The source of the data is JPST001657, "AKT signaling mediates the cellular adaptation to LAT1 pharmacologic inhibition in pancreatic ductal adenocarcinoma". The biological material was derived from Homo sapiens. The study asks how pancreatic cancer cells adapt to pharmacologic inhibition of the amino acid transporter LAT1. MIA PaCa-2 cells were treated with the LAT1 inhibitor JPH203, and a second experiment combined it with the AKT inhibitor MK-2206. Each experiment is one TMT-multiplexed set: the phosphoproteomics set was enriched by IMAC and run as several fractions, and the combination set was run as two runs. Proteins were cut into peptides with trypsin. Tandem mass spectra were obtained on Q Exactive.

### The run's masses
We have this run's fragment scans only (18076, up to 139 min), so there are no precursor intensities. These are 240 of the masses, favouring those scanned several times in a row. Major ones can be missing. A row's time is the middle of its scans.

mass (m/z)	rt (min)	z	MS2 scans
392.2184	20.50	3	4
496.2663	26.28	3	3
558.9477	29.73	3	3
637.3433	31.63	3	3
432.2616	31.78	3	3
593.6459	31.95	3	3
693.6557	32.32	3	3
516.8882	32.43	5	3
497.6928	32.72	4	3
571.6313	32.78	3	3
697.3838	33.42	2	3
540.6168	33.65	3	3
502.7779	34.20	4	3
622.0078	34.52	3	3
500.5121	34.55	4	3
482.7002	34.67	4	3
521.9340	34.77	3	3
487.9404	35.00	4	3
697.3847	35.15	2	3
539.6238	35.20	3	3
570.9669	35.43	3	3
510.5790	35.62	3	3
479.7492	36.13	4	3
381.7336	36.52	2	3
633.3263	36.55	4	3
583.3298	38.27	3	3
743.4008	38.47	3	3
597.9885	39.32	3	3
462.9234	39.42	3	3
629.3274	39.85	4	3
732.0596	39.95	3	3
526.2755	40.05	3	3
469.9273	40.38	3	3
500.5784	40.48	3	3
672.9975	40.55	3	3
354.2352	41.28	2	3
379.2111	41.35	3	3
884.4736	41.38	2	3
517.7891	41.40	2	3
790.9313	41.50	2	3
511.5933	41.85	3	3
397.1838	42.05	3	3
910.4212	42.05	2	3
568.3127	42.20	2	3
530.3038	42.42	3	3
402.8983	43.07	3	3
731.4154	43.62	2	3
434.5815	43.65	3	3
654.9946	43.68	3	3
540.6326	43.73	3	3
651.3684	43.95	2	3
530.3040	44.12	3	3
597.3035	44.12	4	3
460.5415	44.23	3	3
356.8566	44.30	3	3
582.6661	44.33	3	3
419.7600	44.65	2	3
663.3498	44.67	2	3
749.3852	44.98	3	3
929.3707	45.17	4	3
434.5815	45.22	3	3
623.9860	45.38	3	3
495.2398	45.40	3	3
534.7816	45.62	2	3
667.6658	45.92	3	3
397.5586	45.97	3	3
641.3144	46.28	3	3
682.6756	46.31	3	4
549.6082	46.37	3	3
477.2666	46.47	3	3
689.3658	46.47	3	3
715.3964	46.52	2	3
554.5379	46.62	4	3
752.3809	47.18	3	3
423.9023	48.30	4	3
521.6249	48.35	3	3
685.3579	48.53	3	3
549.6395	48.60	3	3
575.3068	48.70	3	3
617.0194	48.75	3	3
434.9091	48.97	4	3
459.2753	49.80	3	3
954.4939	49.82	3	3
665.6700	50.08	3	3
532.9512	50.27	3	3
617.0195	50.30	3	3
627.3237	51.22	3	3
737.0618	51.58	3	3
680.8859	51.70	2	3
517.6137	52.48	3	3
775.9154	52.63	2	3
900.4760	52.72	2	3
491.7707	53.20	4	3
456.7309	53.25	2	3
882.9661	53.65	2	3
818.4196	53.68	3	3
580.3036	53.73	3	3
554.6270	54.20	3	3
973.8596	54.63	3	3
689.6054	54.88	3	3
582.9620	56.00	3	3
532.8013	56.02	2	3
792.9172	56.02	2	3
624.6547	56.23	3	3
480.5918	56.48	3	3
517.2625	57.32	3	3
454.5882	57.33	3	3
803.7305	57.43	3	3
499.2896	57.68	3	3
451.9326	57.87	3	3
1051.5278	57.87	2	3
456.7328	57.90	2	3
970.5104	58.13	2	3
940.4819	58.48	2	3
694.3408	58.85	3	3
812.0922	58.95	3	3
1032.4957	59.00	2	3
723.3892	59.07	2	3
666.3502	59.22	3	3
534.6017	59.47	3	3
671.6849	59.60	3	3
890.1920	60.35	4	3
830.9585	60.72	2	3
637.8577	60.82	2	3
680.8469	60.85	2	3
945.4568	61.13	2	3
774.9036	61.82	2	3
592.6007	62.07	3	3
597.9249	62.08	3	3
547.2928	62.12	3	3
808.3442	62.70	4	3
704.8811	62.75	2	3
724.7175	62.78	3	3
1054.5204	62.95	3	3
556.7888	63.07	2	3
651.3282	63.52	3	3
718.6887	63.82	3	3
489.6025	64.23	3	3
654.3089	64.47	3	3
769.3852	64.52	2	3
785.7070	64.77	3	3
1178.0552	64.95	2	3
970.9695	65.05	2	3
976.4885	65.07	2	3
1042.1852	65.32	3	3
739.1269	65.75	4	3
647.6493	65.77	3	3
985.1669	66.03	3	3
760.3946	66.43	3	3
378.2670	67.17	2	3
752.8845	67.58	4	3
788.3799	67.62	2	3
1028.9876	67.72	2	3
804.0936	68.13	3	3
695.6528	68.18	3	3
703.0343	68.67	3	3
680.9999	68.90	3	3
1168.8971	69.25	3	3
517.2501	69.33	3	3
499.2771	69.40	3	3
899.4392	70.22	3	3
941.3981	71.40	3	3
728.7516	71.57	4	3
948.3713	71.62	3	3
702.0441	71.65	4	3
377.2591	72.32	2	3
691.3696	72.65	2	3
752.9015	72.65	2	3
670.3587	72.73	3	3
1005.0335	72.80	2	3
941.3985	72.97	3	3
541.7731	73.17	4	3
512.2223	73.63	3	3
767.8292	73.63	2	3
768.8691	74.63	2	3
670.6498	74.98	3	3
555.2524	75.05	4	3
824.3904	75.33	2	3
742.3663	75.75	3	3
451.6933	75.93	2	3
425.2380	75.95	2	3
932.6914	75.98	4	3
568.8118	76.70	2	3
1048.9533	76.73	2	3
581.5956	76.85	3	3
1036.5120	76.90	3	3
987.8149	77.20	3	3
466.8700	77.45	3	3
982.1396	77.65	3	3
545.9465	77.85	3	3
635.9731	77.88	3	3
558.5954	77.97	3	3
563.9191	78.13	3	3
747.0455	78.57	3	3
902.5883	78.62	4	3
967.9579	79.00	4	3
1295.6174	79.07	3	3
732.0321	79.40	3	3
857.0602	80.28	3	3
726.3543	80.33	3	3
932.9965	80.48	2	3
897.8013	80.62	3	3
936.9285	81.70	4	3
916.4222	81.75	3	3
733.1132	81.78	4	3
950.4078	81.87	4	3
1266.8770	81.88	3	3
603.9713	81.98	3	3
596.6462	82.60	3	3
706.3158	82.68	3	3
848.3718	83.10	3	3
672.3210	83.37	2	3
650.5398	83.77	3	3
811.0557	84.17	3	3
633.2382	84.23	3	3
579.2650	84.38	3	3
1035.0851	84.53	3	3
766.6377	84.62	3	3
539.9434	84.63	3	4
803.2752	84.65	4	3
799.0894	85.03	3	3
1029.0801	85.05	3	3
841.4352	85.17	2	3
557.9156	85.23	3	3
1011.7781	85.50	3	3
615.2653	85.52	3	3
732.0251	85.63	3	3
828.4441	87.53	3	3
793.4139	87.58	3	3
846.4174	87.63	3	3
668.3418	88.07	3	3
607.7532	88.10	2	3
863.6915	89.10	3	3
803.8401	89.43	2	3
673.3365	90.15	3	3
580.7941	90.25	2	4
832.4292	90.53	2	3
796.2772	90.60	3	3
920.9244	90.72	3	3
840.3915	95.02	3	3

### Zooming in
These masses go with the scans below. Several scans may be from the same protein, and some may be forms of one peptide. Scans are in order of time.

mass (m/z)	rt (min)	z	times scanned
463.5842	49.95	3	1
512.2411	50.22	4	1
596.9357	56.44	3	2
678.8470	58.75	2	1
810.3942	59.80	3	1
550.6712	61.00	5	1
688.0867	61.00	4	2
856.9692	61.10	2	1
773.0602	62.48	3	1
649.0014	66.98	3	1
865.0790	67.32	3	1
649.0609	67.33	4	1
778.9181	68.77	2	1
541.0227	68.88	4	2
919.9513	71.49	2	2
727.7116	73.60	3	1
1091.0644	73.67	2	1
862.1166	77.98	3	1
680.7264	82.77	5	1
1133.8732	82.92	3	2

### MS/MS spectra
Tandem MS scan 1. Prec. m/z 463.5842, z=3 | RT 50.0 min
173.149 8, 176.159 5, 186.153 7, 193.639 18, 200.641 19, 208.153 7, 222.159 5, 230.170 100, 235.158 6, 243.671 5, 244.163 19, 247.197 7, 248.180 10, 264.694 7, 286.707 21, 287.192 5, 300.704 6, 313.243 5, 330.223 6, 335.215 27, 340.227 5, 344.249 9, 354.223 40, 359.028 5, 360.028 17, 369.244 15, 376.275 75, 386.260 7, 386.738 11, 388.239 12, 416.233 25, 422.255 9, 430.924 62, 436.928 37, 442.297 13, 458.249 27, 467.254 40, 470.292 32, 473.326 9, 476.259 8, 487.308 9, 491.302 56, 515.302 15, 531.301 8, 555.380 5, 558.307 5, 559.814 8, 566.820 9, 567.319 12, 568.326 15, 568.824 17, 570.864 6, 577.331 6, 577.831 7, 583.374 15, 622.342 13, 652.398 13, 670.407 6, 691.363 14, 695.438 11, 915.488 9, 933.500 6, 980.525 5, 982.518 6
Fragment matches: 193.64 [b1^2] | 230.17 [tag ion] | 235.16 [b2-H2O^2] | 244.16 [b2^2] | 300.70 [b3^2] | 335.22 [b4-H3PO4^2] | 376.28 [y1] | 430.92 [parent-H3PO4^3] | 458.25 [b6-H3PO4^2] | 470.29 [b2-NH3] | 491.30 [y2] | 583.37 [b3-NH3] | 622.34 [y3] | 691.36 [y4-H3PO4] | 915.49 [b6-H3PO4]
Top hit: (+229.16)-RTLS(+79.97)MDK(+229.16) - 99%

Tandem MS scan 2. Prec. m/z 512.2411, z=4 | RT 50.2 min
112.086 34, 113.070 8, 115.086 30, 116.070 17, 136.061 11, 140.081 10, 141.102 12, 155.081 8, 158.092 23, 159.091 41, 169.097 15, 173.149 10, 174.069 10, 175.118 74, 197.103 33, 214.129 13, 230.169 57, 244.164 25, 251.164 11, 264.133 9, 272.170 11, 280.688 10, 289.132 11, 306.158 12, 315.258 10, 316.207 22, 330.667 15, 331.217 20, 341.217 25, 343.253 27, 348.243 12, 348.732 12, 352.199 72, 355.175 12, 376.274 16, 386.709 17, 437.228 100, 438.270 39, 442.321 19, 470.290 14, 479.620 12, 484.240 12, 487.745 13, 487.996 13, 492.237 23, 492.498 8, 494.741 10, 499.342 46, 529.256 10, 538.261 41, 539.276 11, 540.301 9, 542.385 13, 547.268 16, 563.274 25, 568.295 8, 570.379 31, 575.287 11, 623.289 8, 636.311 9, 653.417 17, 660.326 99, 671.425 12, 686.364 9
Fragment matches: 112.09 [Imm-R-NH3] | 141.10 [int PA-CO] | 158.09 [y1-NH3] | 159.09 [Imm-W] | 169.10 [int PA] | 175.12 [y1] | 214.13 [int GR] | 230.17 [tag ion] | 244.16 [b2^2] | 289.13 [y2-NH3] | 306.16 [y2] | 330.67 [y5^2] | 331.22 [b1] | 352.20 [b4^2] | 355.18 [int PAW] | 386.71 [b5-H3PO4^2] | 437.23 [y7^2] | 470.29 [b2-NH3] | 487.75 [parent-H3PO4^4] | 488.00 [parent-H3PO4^4 13C] | 492.24 [y3] | 494.74 [y8^2] | 529.26 [y9-H2O^2] | 538.26 [y9^2] | 563.27 [y4] | 623.29 [y11-H3PO4^2] | 660.33 [y5] | 686.36 [b4-NH3]
Top hit: (+229.16)-TRTDS(+79.97)TSDGRPAWMR - 55%; alternatively (+229.16)-TRTDSTS(+79.97)DGRPAWMR - 35%; alternatively (+229.16)-TRTDST(+79.97)SDGRPAWMR - 10%

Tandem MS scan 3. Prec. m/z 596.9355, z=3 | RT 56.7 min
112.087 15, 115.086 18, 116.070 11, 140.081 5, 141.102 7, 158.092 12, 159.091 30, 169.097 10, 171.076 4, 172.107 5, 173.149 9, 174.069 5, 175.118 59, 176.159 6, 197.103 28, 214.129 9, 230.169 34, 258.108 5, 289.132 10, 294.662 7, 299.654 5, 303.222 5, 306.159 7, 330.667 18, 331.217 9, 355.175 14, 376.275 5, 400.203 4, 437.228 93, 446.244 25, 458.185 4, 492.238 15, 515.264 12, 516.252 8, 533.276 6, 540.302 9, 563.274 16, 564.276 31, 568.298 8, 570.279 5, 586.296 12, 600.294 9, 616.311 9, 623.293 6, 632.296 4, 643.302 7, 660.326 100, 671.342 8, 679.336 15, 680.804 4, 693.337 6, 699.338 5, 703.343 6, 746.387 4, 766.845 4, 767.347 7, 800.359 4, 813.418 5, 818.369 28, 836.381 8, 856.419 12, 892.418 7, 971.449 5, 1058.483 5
Fragment matches: 112.09 [Imm-R-NH3] | 141.10 [int PA-CO] | 158.09 [y1-NH3] | 159.09 [Imm-W] | 169.10 [int PA] | 175.12 [y1] | 214.13 [int GR] | 230.17 [tag ion] | 289.13 [y2-NH3] | 303.22 [a1] | 306.16 [y2] | 330.67 [y5^2] | 331.22 [b1] | 355.18 [int PAW] | 400.20 [y6-NH3^2] | 437.23 [y7^2] | 446.24 [b2] | 492.24 [y3] | 515.26 [b3-H2O] | 516.25 [b8-H3PO4^2] | 533.28 [b3] | 563.27 [y4] | 564.28 [parent-H3PO4^3] | 600.29 [b10-H3PO4^2] | 616.31 [b4-H3PO4] | 623.29 [y11-H3PO4^2] | 643.30 [y5-NH3] | 660.33 [y5] | 680.80 [y12-H3PO4^2] | 693.34 [b11-H3PO4^2] | 703.34 [b5-H3PO4] | 818.37 [b6-H3PO4] | 856.42 [y7-NH3] | 971.45 [y8-NH3] | 1058.48 [y9-NH3]
Top hit: (+229.16)-TDST(+79.97)SDGRPAWMR - 60%; alternatively (+229.16)-TDSTS(+79.97)DGRPAWMR - 20%; alternatively (+229.16)-TDS(+79.97)TSDGRPAWMR - 15%

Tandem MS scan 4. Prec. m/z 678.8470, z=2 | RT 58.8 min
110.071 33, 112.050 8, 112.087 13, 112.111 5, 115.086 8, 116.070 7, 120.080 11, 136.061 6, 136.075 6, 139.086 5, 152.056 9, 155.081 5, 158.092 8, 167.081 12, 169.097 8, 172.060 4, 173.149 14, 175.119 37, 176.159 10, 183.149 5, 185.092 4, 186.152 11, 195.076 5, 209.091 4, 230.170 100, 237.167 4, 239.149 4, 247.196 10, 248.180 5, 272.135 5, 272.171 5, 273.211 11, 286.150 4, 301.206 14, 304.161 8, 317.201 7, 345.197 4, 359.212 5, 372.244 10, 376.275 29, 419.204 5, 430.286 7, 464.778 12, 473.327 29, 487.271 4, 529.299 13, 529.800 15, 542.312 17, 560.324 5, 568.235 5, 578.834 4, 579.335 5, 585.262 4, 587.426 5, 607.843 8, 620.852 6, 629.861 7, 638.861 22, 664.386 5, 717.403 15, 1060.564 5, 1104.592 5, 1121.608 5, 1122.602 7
Fragment matches: 112.09 [Imm-R-NH3] | 120.08 [Imm-F] | 158.09 [y1-NH3] | 175.12 [y1] | 230.17 [tag ion] | 272.14 [y2-NH3] | 273.21 [a1] | 301.21 [b1] | 372.24 [b2] | 419.20 [y3-NH3] | 542.31 [b4-H3PO4] | 629.86 [parent-H3PO4^2] | 717.40 [y6]
Top hit: (+229.16)-AATS(+79.97)PALFNR - 80%; alternatively (+229.16)-AAT(+79.97)SPALFNR - 10%

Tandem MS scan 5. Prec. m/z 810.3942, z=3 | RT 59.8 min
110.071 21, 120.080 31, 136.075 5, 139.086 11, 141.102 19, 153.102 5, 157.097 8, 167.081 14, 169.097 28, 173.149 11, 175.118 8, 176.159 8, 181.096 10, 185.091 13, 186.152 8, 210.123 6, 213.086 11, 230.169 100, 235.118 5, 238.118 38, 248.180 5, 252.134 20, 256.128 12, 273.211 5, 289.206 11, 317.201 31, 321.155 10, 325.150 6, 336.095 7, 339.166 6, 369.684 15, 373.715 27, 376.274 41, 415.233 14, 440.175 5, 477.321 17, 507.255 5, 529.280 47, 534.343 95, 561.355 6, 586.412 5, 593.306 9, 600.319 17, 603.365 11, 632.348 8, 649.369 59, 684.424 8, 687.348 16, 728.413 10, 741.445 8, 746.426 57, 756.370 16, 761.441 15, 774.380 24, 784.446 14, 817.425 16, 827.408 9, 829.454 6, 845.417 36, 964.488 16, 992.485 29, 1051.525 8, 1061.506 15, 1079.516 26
Fragment matches: 120.08 [Imm-F] | 141.10 [int PA-CO] | 157.10 [int SP-CO] | 167.08 [int SP-H2O] | 169.10 [int PA] | 185.09 [int SP] | 213.09 [int PD] | 230.17 [tag ion] | 238.12 [int SPA-H2O] | 256.13 [int SPA] | 289.21 [a1] | 317.20 [b1] | 336.10 [int PAS(+79.97)] | 373.72 [y5^2] | 376.27 [y1] | 415.23 [y6-H2O^2] | 477.32 [y2] | 529.28 [b3] | 534.34 [y3] | 600.32 [b4] | 632.35 [y4-NH3] | 649.37 [y4] | 687.35 [b5] | 728.41 [y5-H2O] | 746.43 [y5] | 756.37 [b6-H2O] | 774.38 [b6] | 817.43 [a7] | 827.41 [b7-H2O] | 829.45 [y6-H2O] | 845.42 [b7] | 964.49 [a8] | 992.49 [b8] | 1051.53 [a9] | 1061.51 [b9-H2O] | 1079.52 [b9]
Top hit: (+229.16)-SPDASSAFSPAS(+79.97)PATPN(+0.98)GTK(+229.16) - 90%

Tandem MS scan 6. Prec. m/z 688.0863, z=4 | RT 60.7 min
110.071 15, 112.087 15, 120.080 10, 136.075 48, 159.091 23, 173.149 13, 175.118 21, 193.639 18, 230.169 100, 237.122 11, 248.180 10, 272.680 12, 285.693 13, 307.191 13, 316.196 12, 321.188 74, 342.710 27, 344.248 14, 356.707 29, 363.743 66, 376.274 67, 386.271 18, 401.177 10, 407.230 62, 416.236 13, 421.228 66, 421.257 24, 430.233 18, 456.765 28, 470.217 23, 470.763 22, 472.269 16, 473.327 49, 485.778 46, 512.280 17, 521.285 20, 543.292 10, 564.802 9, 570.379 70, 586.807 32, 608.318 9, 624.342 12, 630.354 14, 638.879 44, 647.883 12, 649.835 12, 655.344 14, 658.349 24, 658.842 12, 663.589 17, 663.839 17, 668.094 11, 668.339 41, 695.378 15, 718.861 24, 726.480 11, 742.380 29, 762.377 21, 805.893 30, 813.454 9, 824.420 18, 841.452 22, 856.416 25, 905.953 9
Fragment matches: 112.09 [Imm-R-NH3] | 136.08 [Imm-Y] | 159.09 [Imm-W] | 193.64 [b1^2] | 230.17 [tag ion] | 285.69 [y3^2] | 321.19 [b3-H3PO4^2] | 356.71 [b4-H3PO4^2] | 363.74 [y4^2] | 376.27 [y1] | 386.27 [b1] | 401.18 [int EDR] | 421.23 [b5-H3PO4^2] | 421.26 [y5^2] | 470.22 [b5^2] | 470.76 [b6-H3PO4^2] | 473.33 [y2] | 485.78 [y6^2] | 521.29 [b7-H3PO4^2] | 543.29 [y7^2] | 564.80 [b8-H3PO4^2] | 570.38 [y3] | 586.81 [y8^2] | 608.32 [b9-H3PO4^2] | 658.84 [b10-H3PO4^2] | 663.59 [parent-H3PO4^4] | 663.84 [parent-H3PO4^4 13C] | 668.34 [y9^2] | 718.86 [y10^2] | 726.48 [y4] | 762.38 [y11^2] | 805.89 [y12^2] | 841.45 [b5-H3PO4] | 856.42 [y13^2] | 905.95 [y14^2]
Top hit: (+229.16)-RWS(+79.97)AEVTSSTYSDEDRPPK(+229.16) - 99%

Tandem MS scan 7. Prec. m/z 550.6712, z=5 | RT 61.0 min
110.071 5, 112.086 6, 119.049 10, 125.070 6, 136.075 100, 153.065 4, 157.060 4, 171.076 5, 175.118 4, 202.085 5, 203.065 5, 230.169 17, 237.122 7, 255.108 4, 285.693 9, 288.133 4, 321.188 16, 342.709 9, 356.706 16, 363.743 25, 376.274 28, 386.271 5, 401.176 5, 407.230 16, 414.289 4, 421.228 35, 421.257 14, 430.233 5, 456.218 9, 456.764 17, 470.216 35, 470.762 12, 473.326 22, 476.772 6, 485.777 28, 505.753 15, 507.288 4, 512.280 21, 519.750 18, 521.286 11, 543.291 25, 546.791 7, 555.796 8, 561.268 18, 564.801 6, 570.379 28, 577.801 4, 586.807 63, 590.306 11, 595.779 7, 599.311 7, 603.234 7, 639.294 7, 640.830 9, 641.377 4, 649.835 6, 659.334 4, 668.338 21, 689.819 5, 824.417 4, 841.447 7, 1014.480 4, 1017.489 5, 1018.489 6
The same neutral mass as scan 6, in a different charge state and at about the same time. The peaks in common include that scan's y3, y3^2, y4^2, y5^2, y6^2, y7^2, y8^2 and y9^2.
Fragment matches: 112.09 [Imm-R-NH3] | 136.08 [Imm-Y] | 203.07 [int SD] | 230.17 [tag ion] | 285.69 [y3^2] | 321.19 [b3-H3PO4^2] | 356.71 [b4-H3PO4^2] | 363.74 [y4^2] | 376.27 [y1] | 386.27 [b1] | 401.18 [int EDR] | 421.23 [b5-H3PO4^2] | 421.26 [y5^2] | 470.22 [b5^2] | 470.76 [b6-H3PO4^2] | 473.33 [y2] | 476.77 [y6-H2O^2] | 485.78 [y6^2] | 519.75 [b6^2] | 521.29 [b7-H3PO4^2] | 543.29 [y7^2] | 561.27 [b7-H2O^2] | 564.80 [b8-H3PO4^2] | 570.38 [y3] | 577.80 [y8-H2O^2] | 586.81 [y8^2] | 659.33 [y9-H2O^2] | 668.34 [y9^2] | 841.45 [b5-H3PO4]
Top hit: (+229.16)-RWS(+79.97)AEVTSSTYSDEDRPPK(+229.16) - 99%

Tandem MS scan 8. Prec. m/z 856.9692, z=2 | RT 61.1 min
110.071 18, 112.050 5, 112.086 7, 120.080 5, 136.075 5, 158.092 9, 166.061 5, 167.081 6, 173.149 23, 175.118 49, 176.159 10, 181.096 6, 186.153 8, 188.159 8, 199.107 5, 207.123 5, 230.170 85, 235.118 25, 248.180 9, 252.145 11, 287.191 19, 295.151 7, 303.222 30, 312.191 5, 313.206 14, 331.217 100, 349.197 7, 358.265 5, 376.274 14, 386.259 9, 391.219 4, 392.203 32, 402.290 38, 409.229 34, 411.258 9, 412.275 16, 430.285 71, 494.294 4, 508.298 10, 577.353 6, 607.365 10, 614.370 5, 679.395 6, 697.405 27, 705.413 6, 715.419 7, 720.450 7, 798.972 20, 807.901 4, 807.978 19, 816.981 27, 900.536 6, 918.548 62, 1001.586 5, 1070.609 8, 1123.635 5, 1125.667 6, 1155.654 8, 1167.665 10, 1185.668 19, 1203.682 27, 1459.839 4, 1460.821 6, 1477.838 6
Fragment matches: 110.07 [Imm-H] | 112.09 [Imm-R-NH3] | 158.09 [y1-NH3] | 175.12 [y1] | 181.10 [int PT-H2O] | 199.11 [int PT] | 207.12 [int PH-CO] | 230.17 [tag ion] | 235.12 [int PH] | 295.15 [y2-NH3] | 303.22 [a1] | 312.19 [int PTL] | 331.22 [b1] | 391.22 [y3-H2O] | 392.20 [y3-NH3] | 402.29 [a2] | 409.23 [y3] | 411.26 [int PTLV] | 412.28 [b2-H2O] | 430.29 [b2] | 508.30 [y4] | 607.37 [y5] | 614.37 [b4] | 697.41 [b5-H3PO4] | 720.45 [y6] | 807.98 [parent-H3PO4^2] | 900.54 [y8-H2O] | 918.55 [y8] | 1001.59 [y9-H3PO4] | 1185.67 [y11-H3PO4]
Top hit: (+229.16)-TVPST(+79.97)PTLVVPHR - 95%

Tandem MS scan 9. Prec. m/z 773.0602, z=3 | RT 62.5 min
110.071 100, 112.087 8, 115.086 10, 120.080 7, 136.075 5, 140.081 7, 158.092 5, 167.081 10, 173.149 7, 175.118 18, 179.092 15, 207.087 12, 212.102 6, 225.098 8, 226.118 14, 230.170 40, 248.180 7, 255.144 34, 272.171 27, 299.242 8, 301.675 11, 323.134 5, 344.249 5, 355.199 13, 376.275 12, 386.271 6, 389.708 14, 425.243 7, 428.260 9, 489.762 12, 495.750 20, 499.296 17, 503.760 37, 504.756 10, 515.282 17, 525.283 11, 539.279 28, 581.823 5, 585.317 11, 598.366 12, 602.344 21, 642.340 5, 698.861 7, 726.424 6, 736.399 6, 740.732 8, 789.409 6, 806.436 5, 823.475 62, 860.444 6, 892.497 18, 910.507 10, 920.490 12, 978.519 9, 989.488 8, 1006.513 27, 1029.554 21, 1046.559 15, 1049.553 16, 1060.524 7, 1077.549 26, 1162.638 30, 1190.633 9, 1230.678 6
Fragment matches: 110.07 [Imm-H] | 112.09 [Imm-R-NH3] | 120.08 [Imm-F] | 158.09 [y1-NH3] | 175.12 [y1] | 226.12 [int PQ] | 230.17 [tag ion] | 255.14 [y2-NH3] | 272.17 [y2] | 301.68 [b3^2] | 355.20 [y7-NH3^2] | 386.27 [b1] | 428.26 [y4] | 499.30 [y5] | 503.76 [b7^2] | 515.28 [y10-H3PO4^2] | 539.28 [b8^2] | 585.32 [b3-NH3] | 598.37 [y6] | 602.34 [b3] | 642.34 [b4-NH3] | 698.86 [b11-H3PO4^2] | 726.42 [y7] | 789.41 [b5-NH3] | 806.44 [b5] | 823.48 [y8] | 860.44 [b6-NH3] | 892.50 [y9-H3PO4] | 978.52 [a7] | 989.49 [b7-NH3] | 1006.51 [b7] | 1029.55 [y10-H3PO4] | 1049.55 [a8] | 1060.52 [b8-NH3] | 1077.55 [b8] | 1162.64 [a9] | 1190.63 [b9]
Top hit: (+229.16)-RTDGFAEAIHS(+79.97)PQVAGVPR - 99%

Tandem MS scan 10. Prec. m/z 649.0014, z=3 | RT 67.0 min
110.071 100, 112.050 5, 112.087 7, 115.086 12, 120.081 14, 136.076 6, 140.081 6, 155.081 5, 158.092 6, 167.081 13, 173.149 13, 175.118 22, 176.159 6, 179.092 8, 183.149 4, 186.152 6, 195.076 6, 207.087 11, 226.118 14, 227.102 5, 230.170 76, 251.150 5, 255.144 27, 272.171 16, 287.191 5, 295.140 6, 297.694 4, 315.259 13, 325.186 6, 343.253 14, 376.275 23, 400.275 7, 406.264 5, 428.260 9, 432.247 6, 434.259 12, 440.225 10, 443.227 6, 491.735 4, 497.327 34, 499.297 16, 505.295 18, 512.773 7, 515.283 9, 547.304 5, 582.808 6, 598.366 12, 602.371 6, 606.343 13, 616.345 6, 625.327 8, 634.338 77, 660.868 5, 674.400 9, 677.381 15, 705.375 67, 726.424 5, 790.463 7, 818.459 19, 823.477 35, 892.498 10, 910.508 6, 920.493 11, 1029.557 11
Against scan 9, this peptide measures about 372.18 Da lighter. Shared peaks include scan 9's y1, y2, y4, y5, y6, y7 and y8. Shifted by that mass: scan 9's b5 to 434.26 (b2 here), b7 to 634.34 (b4 here), b8 to 705.38 (b5 here), b9 to 818.46 (b6 here).
Fragment matches: 110.07 [Imm-H] | 112.09 [Imm-R-NH3] | 120.08 [Imm-F] | 158.09 [y1-NH3] | 175.12 [y1] | 226.12 [int PQ] | 230.17 [tag ion] | 251.15 [int IH] | 255.14 [y2-NH3] | 272.17 [y2] | 287.19 [b1] | 325.19 [int PQV] | 406.26 [a2] | 428.26 [y4] | 434.26 [b2] | 499.30 [y5] | 505.30 [b3] | 512.77 [b8-H3PO4^2] | 515.28 [y10-H3PO4^2] | 598.37 [y6] | 606.34 [a4] | 616.35 [parent-H3PO4^3] | 625.33 [b10-H3PO4^2] | 634.34 [b4] | 677.38 [a5] | 705.38 [b5] | 726.42 [y7] | 790.46 [a6] | 818.46 [b6] | 823.48 [y8] | 892.50 [y9-H3PO4] | 1029.56 [y10-H3PO4]
Top hit: (+229.16)-GFAEAIHS(+79.97)PQVAGVPR - 99%

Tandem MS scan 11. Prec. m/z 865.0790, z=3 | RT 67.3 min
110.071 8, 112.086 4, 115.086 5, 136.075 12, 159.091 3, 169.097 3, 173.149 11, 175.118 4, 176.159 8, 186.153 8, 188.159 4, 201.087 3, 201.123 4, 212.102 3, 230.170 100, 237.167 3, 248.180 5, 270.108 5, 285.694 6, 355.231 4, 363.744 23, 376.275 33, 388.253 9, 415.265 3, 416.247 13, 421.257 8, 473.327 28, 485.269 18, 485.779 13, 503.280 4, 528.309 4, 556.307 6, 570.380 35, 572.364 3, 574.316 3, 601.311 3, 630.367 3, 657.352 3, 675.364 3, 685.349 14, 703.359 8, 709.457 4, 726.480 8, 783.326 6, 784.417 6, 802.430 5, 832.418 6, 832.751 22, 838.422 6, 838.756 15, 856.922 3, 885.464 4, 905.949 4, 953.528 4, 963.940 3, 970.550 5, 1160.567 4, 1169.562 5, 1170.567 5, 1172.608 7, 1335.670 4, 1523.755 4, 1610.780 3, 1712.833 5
Against scan 6, the neutral mass is about 156.10 Da lighter. Recurring here: that scan's y2, y3, y3^2, y4, y4^2, y5^2, y6^2 and y14^2.
Fragment matches: 112.09 [Imm-R-NH3] | 136.08 [Imm-Y] | 159.09 [Imm-W] | 201.09 [int AE] | 201.12 [int VT] | 230.17 [tag ion] | 237.17 [y2^2] | 285.69 [y3^2] | 355.23 [y4-NH3^2] | 363.74 [y4^2] | 376.28 [y1] | 388.25 [a1] | 416.25 [b1] | 421.26 [y5^2] | 473.33 [y2] | 485.27 [b2-H3PO4] | 485.78 [y6^2] | 556.31 [b3-H3PO4] | 570.38 [y3] | 685.35 [b4-H3PO4] | 709.46 [y4-NH3] | 726.48 [y4] | 783.33 [b4] | 784.42 [b5-H3PO4] | 832.42 [parent-H3PO4^3] | 885.46 [b6-H3PO4] | 905.95 [y14^2] | 953.53 [y6-NH3] | 970.55 [y6] | 1160.57 [b9-H3PO4] | 1172.61 [y8] | 1335.67 [y9] | 1523.76 [y11] | 1610.78 [y12]
Top hit: (+229.16)-WS(+79.97)AEVTSSTYSDEDRPPK(+229.16) - 50%; alternatively (+229.16)-WSAEVT(+79.97)SSTYSDEDRPPK(+229.16) - 35%; alternatively (+229.16)-WSAEVTS(+79.97)STYSDEDRPPK(+229.16) - 10%

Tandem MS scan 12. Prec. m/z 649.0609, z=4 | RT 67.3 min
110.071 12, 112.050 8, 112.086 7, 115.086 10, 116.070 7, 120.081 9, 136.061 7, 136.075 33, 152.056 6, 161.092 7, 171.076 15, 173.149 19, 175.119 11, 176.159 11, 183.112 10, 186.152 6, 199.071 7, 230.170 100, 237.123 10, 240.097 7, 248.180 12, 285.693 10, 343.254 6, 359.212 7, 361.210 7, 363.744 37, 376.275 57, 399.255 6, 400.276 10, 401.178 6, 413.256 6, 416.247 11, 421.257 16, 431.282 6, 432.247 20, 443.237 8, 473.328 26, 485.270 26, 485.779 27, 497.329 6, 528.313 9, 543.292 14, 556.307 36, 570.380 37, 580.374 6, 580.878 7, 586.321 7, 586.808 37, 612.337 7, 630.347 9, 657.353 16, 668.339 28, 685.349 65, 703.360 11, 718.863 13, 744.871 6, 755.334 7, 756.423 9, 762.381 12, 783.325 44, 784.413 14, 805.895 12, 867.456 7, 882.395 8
Relative to scan 6, the neutral mass is about 156.10 Da lighter. The peaks in common include that scan's y5^2, y6^2, y7^2, y8^2, y9^2, y10^2, y11^2 and y12^2.
Fragment matches: 112.09 [Imm-R-NH3] | 136.08 [Imm-Y] | 230.17 [tag ion] | 285.69 [y3^2] | 363.74 [y4^2] | 376.28 [y1] | 401.18 [int EDR] | 416.25 [b1] | 421.26 [y5^2] | 473.33 [y2] | 485.27 [b2-H3PO4] | 485.78 [y6^2] | 543.29 [y7^2] | 556.31 [b3-H3PO4] | 570.38 [y3] | 586.81 [y8^2] | 668.34 [y9^2] | 685.35 [b4-H3PO4] | 718.86 [y10^2] | 755.33 [a4] | 762.38 [y11^2] | 783.33 [b4] | 784.41 [b5-H3PO4] | 805.90 [y12^2] | 882.40 [b5]
Top hit: (+229.16)-WS(+79.97)AEVTSSTYSDEDRPPK(+229.16) - 99%

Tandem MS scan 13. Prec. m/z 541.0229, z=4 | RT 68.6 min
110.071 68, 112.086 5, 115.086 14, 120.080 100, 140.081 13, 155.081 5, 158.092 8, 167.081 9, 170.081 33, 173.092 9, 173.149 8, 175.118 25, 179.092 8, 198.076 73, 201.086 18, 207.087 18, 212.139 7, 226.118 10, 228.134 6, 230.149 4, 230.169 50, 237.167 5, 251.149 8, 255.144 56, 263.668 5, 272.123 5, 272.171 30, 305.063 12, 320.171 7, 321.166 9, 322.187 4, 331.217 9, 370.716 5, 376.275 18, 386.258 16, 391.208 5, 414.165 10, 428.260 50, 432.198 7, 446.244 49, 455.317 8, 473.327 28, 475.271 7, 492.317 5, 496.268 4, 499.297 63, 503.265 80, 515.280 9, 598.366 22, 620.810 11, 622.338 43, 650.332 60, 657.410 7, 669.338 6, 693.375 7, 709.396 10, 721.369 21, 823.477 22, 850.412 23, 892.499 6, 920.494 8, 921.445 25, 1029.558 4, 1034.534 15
Against scan 9, this peptide measures about 156.10 Da lighter. Recurring here: that scan's y1, y2, y4, y5, y6 and y8. Moved by the same mass: that scan's b3 to 446.24 (b2 here), b5 to 650.33 (b4 here), b7 to 850.41 (b6 here), b8 to 921.45 (b7 here), b9 to 1034.53 (b8 here).
Fragment matches: 110.07 [Imm-H] | 112.09 [Imm-R-NH3] | 120.08 [Imm-F] | 158.09 [y1-NH3] | 173.09 [int AE-CO] | 175.12 [y1] | 201.09 [int AE] | 226.12 [int PQ] | 228.13 [int QV] | 230.17 [tag ion] | 251.15 [int IH] | 255.14 [y2-NH3] | 272.12 [int AEA] | 272.17 [y2] | 305.06 [int HS(+79.97)] | 322.19 [int AIH] | 331.22 [b1] | 428.26 [y4] | 446.24 [b2] | 475.27 [a3] | 499.30 [y5] | 503.27 [b3] | 515.28 [y10-H3PO4^2] | 598.37 [y6] | 620.81 [y11^2] | 622.34 [a4] | 650.33 [b4] | 669.34 [b11-H3PO4^2] | 693.38 [a5] | 709.40 [y7-NH3] | 721.37 [b5] | 823.48 [y8] | 850.41 [b6] | 892.50 [y9-H3PO4] | 921.45 [b7] | 1029.56 [y10-H3PO4] | 1034.53 [b8]
Top hit: (+229.16)-TDGFAEAIHS(+79.97)PQVAGVPR - 99%

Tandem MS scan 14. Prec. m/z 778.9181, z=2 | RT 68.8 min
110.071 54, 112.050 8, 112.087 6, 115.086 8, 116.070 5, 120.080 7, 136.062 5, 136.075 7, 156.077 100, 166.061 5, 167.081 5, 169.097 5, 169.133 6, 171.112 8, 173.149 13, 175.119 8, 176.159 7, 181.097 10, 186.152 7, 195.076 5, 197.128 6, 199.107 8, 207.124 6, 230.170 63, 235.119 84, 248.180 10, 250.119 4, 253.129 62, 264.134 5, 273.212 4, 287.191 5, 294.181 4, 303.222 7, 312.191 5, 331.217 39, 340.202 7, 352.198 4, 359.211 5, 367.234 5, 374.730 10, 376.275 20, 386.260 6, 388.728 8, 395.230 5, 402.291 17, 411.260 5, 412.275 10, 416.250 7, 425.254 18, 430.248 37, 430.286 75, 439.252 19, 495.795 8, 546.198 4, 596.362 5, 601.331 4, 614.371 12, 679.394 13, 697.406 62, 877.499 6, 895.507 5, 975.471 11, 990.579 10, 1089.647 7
Against scan 8, this peptide measures about 156.10 Da lighter. Shared peaks include scan 8's b1, b2 and b4. Shifted by that mass: that scan's y3 to 253.13 (y2 here), y4 to 352.20 (y3 here).
Fragment matches: 110.07 [Imm-H] | 156.08 [y1] | 169.13 [int VP-CO] | 171.11 [int PT-CO] | 181.10 [int PT-H2O] | 197.13 [int VP] | 199.11 [int PT] | 230.17 [tag ion] | 235.12 [y2-H2O] | 253.13 [y2] | 294.18 [int PTL-H2O] | 303.22 [a1] | 312.19 [int PTL] | 331.22 [b1] | 352.20 [y3] | 402.29 [a2] | 411.26 [int PTLV] | 412.28 [b2-H2O] | 430.29 [b2] | 596.36 [b4-H2O] | 614.37 [b4] | 697.41 [b5-H3PO4] | 895.51 [b7-H3PO4] | 975.47 [b7-H2O]
Top hit: (+229.16)-TVPST(+79.97)PTLVVPH - 90%

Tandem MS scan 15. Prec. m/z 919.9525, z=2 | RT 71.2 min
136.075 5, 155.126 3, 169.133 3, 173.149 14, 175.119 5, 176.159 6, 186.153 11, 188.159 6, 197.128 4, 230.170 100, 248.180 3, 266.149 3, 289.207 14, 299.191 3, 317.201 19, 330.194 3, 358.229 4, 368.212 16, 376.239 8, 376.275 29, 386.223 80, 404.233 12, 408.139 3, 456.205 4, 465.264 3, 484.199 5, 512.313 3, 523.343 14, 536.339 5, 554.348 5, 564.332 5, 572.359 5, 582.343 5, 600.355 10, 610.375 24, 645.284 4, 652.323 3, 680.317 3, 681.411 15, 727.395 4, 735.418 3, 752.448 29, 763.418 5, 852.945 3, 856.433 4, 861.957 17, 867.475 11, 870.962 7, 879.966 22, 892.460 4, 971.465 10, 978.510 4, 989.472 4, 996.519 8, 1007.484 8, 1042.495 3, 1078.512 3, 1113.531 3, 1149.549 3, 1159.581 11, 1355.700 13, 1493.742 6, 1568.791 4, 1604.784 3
Fragment matches: none made
Top hit: not identified

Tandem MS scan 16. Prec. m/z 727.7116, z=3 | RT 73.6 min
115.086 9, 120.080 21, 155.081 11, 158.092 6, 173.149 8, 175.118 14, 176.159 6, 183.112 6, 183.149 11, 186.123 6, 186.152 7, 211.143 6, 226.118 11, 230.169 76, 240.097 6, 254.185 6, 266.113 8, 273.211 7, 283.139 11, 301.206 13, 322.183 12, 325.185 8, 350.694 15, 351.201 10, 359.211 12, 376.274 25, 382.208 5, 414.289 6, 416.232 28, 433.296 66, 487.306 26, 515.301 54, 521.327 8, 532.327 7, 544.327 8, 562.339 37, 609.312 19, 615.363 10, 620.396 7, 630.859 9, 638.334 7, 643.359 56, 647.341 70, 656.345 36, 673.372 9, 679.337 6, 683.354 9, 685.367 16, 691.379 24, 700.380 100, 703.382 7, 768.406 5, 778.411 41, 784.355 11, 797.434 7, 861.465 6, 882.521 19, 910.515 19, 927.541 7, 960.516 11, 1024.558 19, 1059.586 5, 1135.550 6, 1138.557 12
Fragment matches: 155.08 [int GP] | 183.15 [int PL-CO] | 211.14 [int PL] | 230.17 [tag ion] | 283.14 [int QGP] | 325.19 [int PLN] | 359.21 [b1] | 376.27 [y1] | 382.21 [int VQGP] | 416.23 [b2] | 433.30 [y2] | 487.31 [a3] | 515.30 [b3] | 544.33 [y3-H2O] | 562.34 [y3] | 615.36 [a4] | 643.36 [b4] | 673.37 [y4-H2O] | 683.35 [b5-NH3] | 691.38 [y4] | 700.38 [b5] | 778.41 [y5] | 797.43 [b6] | 882.52 [a7] | 910.52 [b7] | 960.52 [y7-H3PO4] | 1024.56 [b8] | 1059.59 [y8-H3PO4]
Top hit: (+229.16)-EGVQGPLNVS(+79.97)LSEEGK(+229.16) - 99%

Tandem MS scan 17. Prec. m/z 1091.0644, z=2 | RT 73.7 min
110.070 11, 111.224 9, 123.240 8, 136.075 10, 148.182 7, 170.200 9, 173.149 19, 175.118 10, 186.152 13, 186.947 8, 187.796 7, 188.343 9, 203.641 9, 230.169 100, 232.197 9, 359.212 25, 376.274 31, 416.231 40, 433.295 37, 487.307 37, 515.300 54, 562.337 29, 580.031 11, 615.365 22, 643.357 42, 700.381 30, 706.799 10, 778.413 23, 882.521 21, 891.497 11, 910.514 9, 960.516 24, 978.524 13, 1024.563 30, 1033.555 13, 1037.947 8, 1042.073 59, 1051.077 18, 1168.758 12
Same neutral mass as scan 16, in a different charge state and at about the same time. Recurring here: that scan's b4, b5, b7, b8, y1, y2, y3 and y5.
Fragment matches: 230.17 [tag ion] | 359.21 [b1] | 376.27 [y1] | 416.23 [b2] | 433.30 [y2] | 487.31 [a3] | 515.30 [b3] | 562.34 [y3] | 615.37 [a4] | 643.36 [b4] | 700.38 [b5] | 778.41 [y5] | 882.52 [a7] | 891.50 [y6] | 910.51 [b7] | 960.52 [y7-H3PO4] | 1024.56 [b8] | 1042.07 [parent-H3PO4^2]
Top hit: (+229.16)-EGVQGPLNVS(+79.97)LSEEGK(+229.16) - 99%

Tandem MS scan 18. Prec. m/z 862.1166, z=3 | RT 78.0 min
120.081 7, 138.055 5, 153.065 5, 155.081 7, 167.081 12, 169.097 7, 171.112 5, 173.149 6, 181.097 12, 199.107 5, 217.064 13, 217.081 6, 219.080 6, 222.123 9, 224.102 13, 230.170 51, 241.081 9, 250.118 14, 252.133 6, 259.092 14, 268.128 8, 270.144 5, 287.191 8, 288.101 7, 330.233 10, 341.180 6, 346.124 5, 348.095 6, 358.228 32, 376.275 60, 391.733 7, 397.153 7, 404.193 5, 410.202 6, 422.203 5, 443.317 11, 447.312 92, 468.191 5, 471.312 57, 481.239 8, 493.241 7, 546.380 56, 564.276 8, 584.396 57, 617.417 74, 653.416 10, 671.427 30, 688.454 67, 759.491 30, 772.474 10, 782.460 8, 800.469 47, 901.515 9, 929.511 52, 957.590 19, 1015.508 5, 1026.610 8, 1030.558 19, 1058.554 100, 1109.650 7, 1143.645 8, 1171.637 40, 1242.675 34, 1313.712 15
Fragment matches: 171.11 [int AV] | 181.10 [int PT-H2O] | 199.11 [int PT] | 217.08 [int SE] | 219.08 [int AM(+15.99)] | 230.17 [tag ion] | 241.08 [int EE-H2O] | 252.13 [int PTA-H2O] | 259.09 [int EE] | 270.14 [int PTA] | 287.19 [b1] | 330.23 [a2] | 341.18 [int PTAA] | 346.12 [int SEE] | 358.23 [b2] | 376.28 [y1] | 443.32 [a3] | 447.31 [y2] | 471.31 [b3] | 546.38 [y3] | 584.40 [b4] | 617.42 [y4] | 653.42 [b5-H2O] | 671.43 [b5] | 688.45 [y5] | 759.49 [y6] | 772.47 [a6] | 782.46 [b6-H2O] | 800.47 [b6] | 901.52 [a7] | 929.51 [b7] | 957.59 [y8] | 1026.61 [y9-H3PO4] | 1030.56 [a8] | 1058.55 [b8] | 1143.65 [a9] | 1171.64 [b9] | 1242.68 [b10] | 1313.71 [b11]
Top hit: (+229.16)-GAILSEEELAAM(+15.99)S(+79.97)PTAAAVAK(+229.16) - 98%

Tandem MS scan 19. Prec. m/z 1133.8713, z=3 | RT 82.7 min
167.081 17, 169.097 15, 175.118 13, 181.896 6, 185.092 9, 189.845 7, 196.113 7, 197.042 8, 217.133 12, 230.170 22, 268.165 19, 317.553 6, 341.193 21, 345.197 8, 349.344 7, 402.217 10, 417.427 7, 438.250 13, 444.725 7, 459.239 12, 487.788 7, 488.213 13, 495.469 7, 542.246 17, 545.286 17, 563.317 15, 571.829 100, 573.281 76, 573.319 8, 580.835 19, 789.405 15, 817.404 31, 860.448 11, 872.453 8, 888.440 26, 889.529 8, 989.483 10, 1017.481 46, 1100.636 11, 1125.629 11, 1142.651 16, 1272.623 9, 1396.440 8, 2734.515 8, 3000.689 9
Fragment matches: 167.08 [int PS-H2O] | 169.10 [int PA] | 175.12 [y1] | 185.09 [int PS] | 230.17 [tag ion] | 268.17 [int PAV] | 341.19 [y3-H3PO4] | 345.20 [b1] | 402.22 [b2] | 438.25 [y7-H3PO4^2] | 459.24 [b3] | 487.79 [y8-H3PO4^2] | 488.21 [int PFQD] | 542.25 [int PSELD] | 545.29 [a4] | 571.83 [y10-H3PO4^2] | 573.28 [b4] | 789.41 [a6] | 817.40 [b6] | 860.45 [a7] | 872.45 [y15-H3PO4^2] | 888.44 [b7] | 989.48 [a8] | 1017.48 [b8] | 1142.65 [y10-H3PO4]
Top hit: (+229.16)-DGGNPFAEPSELDNPFQDPAVIQHRPS(+79.97)R - 90%

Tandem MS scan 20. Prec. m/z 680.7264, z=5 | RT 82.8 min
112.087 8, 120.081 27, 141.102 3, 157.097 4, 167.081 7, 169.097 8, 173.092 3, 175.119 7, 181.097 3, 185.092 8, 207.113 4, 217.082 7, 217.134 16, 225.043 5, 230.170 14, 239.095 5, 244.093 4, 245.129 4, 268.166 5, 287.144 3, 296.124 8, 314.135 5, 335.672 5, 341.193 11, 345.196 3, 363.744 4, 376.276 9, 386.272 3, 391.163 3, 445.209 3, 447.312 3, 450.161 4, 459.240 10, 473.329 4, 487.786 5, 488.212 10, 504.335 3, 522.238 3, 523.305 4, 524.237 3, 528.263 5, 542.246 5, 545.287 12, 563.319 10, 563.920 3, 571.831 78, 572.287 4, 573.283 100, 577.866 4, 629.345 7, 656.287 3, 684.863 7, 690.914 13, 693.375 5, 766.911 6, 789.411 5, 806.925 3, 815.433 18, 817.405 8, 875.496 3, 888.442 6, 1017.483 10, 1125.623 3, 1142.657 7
Same neutral mass as scan 19, at another charge and at about the same time. The peaks in common include that scan's b1, b3, b4, b6, b7, b8 and y1.
Fragment matches: 112.09 [Imm-R-NH3] | 120.08 [Imm-F] | 141.10 [int PA-CO] | 157.10 [int PS-CO] | 167.08 [int PS-H2O] | 169.10 [int PA] | 175.12 [y1] | 185.09 [int PS] | 217.08 [int SE] | 217.13 [int PF-CO] | 230.17 [tag ion] | 244.09 [int QD] | 245.13 [int PF] | 268.17 [int PAV] | 296.12 [int EPS-H2O] | 314.14 [int EPS] | 341.19 [y3-H3PO4] | 345.20 [b1] | 391.16 [int FQD] | 445.21 [int PFAE] | 459.24 [b3] | 487.79 [y8-H3PO4^2] | 488.21 [int PFQD] | 523.31 [y9-H3PO4^2] | 528.26 [y8-NH3^2] | 542.25 [int PSELD] | 545.29 [a4] | 571.83 [y10-H3PO4^2] | 572.29 [y9^2] | 573.28 [b4] | 629.35 [y11-H3PO4^2] | 656.29 [int PSELDN] | 693.38 [y12-H3PO4^2] | 766.91 [y13-H3PO4^2] | 789.41 [a6] | 815.43 [y14-H3PO4^2] | 817.41 [b6] | 875.50 [y7-H3PO4] | 888.44 [b7] | 1017.48 [b8] | 1142.66 [y10-H3PO4]
Top hit: (+229.16)-DGGNPFAEPSELDNPFQDPAVIQHRPS(+79.97)R - 99%

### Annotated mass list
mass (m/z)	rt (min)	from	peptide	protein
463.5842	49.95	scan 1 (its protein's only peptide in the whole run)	(+229.16)-RTLS(+79.97)MDK(+229.16)	PFKL (rests on one peptide)
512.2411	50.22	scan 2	(+229.16)-TRTDS(+79.97)TSDGRPAWMR (site uncertain)	DYNC1H1
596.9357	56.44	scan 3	(+229.16)-TDST(+79.97)SDGRPAWMR (site uncertain)	DYNC1H1
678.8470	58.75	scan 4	(+229.16)-AATS(+79.97)PALFNR (site uncertain)	DYNC1H1
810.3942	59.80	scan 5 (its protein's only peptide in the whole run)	(+229.16)-SPDASSAFSPAS(+79.97)PATPN(+0.98)GTK(+229.16)	GLE1 (rests on one peptide)
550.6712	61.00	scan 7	(+229.16)-RWS(+79.97)AEVTSSTYSDEDRPPK(+229.16)	ERRFI1
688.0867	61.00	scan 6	(+229.16)-RWS(+79.97)AEVTSSTYSDEDRPPK(+229.16)	ERRFI1
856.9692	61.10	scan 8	(+229.16)-TVPST(+79.97)PTLVVPHR	TPR
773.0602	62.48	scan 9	(+229.16)-RTDGFAEAIHS(+79.97)PQVAGVPR	TPR
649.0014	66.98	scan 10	(+229.16)-GFAEAIHS(+79.97)PQVAGVPR	TPR
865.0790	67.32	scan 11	(+229.16)-WS(+79.97)AEVTSSTYSDEDRPPK(+229.16) (site uncertain)	ERRFI1
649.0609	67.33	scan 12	(+229.16)-WS(+79.97)AEVTSSTYSDEDRPPK(+229.16)	ERRFI1
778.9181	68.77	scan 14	(+229.16)-TVPST(+79.97)PTLVVPH	TPR
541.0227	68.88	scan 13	(+229.16)-TDGFAEAIHS(+79.97)PQVAGVPR	TPR
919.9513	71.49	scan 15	unknown	-
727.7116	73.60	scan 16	(+229.16)-EGVQGPLNVS(+79.97)LSEEGK(+229.16)	TPR
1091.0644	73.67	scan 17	(+229.16)-EGVQGPLNVS(+79.97)LSEEGK(+229.16)	TPR
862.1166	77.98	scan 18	(+229.16)-GAILSEEELAAM(+15.99)S(+79.97)PTAAAVAK(+229.16)	TPR
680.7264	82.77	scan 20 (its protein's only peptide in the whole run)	(+229.16)-DGGNPFAEPSELDNPFQDPAVIQHRPS(+79.97)R	SCAMP3 (rests on one peptide)
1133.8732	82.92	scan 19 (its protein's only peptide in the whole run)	(+229.16)-DGGNPFAEPSELDNPFQDPAVIQHRPS(+79.97)R	SCAMP3 (rests on one peptide)

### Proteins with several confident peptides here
- Scans 2, 3 and 4: 3 peptides of Cytoplasmic dynein 1 heavy chain 1 (DYNC1H1, Q14204). These scans cover residues 3079-3088 and 4364-4378 of its 4646 residues.
- Scans 6, 7, 11 and 12: 2 peptides of ERBB receptor feedback inhibitor 1 (ERRFI1, Q9UJM3). These scans cover residues 300-318 of its 462 residues.
- Scans 8, 9, 10, 13, 14, 16, 17 and 18: 7 peptides of Nucleoprotein TPR (TPR, P12270). These scans cover residues 367-387, 1176-1191 and 2133-2163 of its 2363 residues.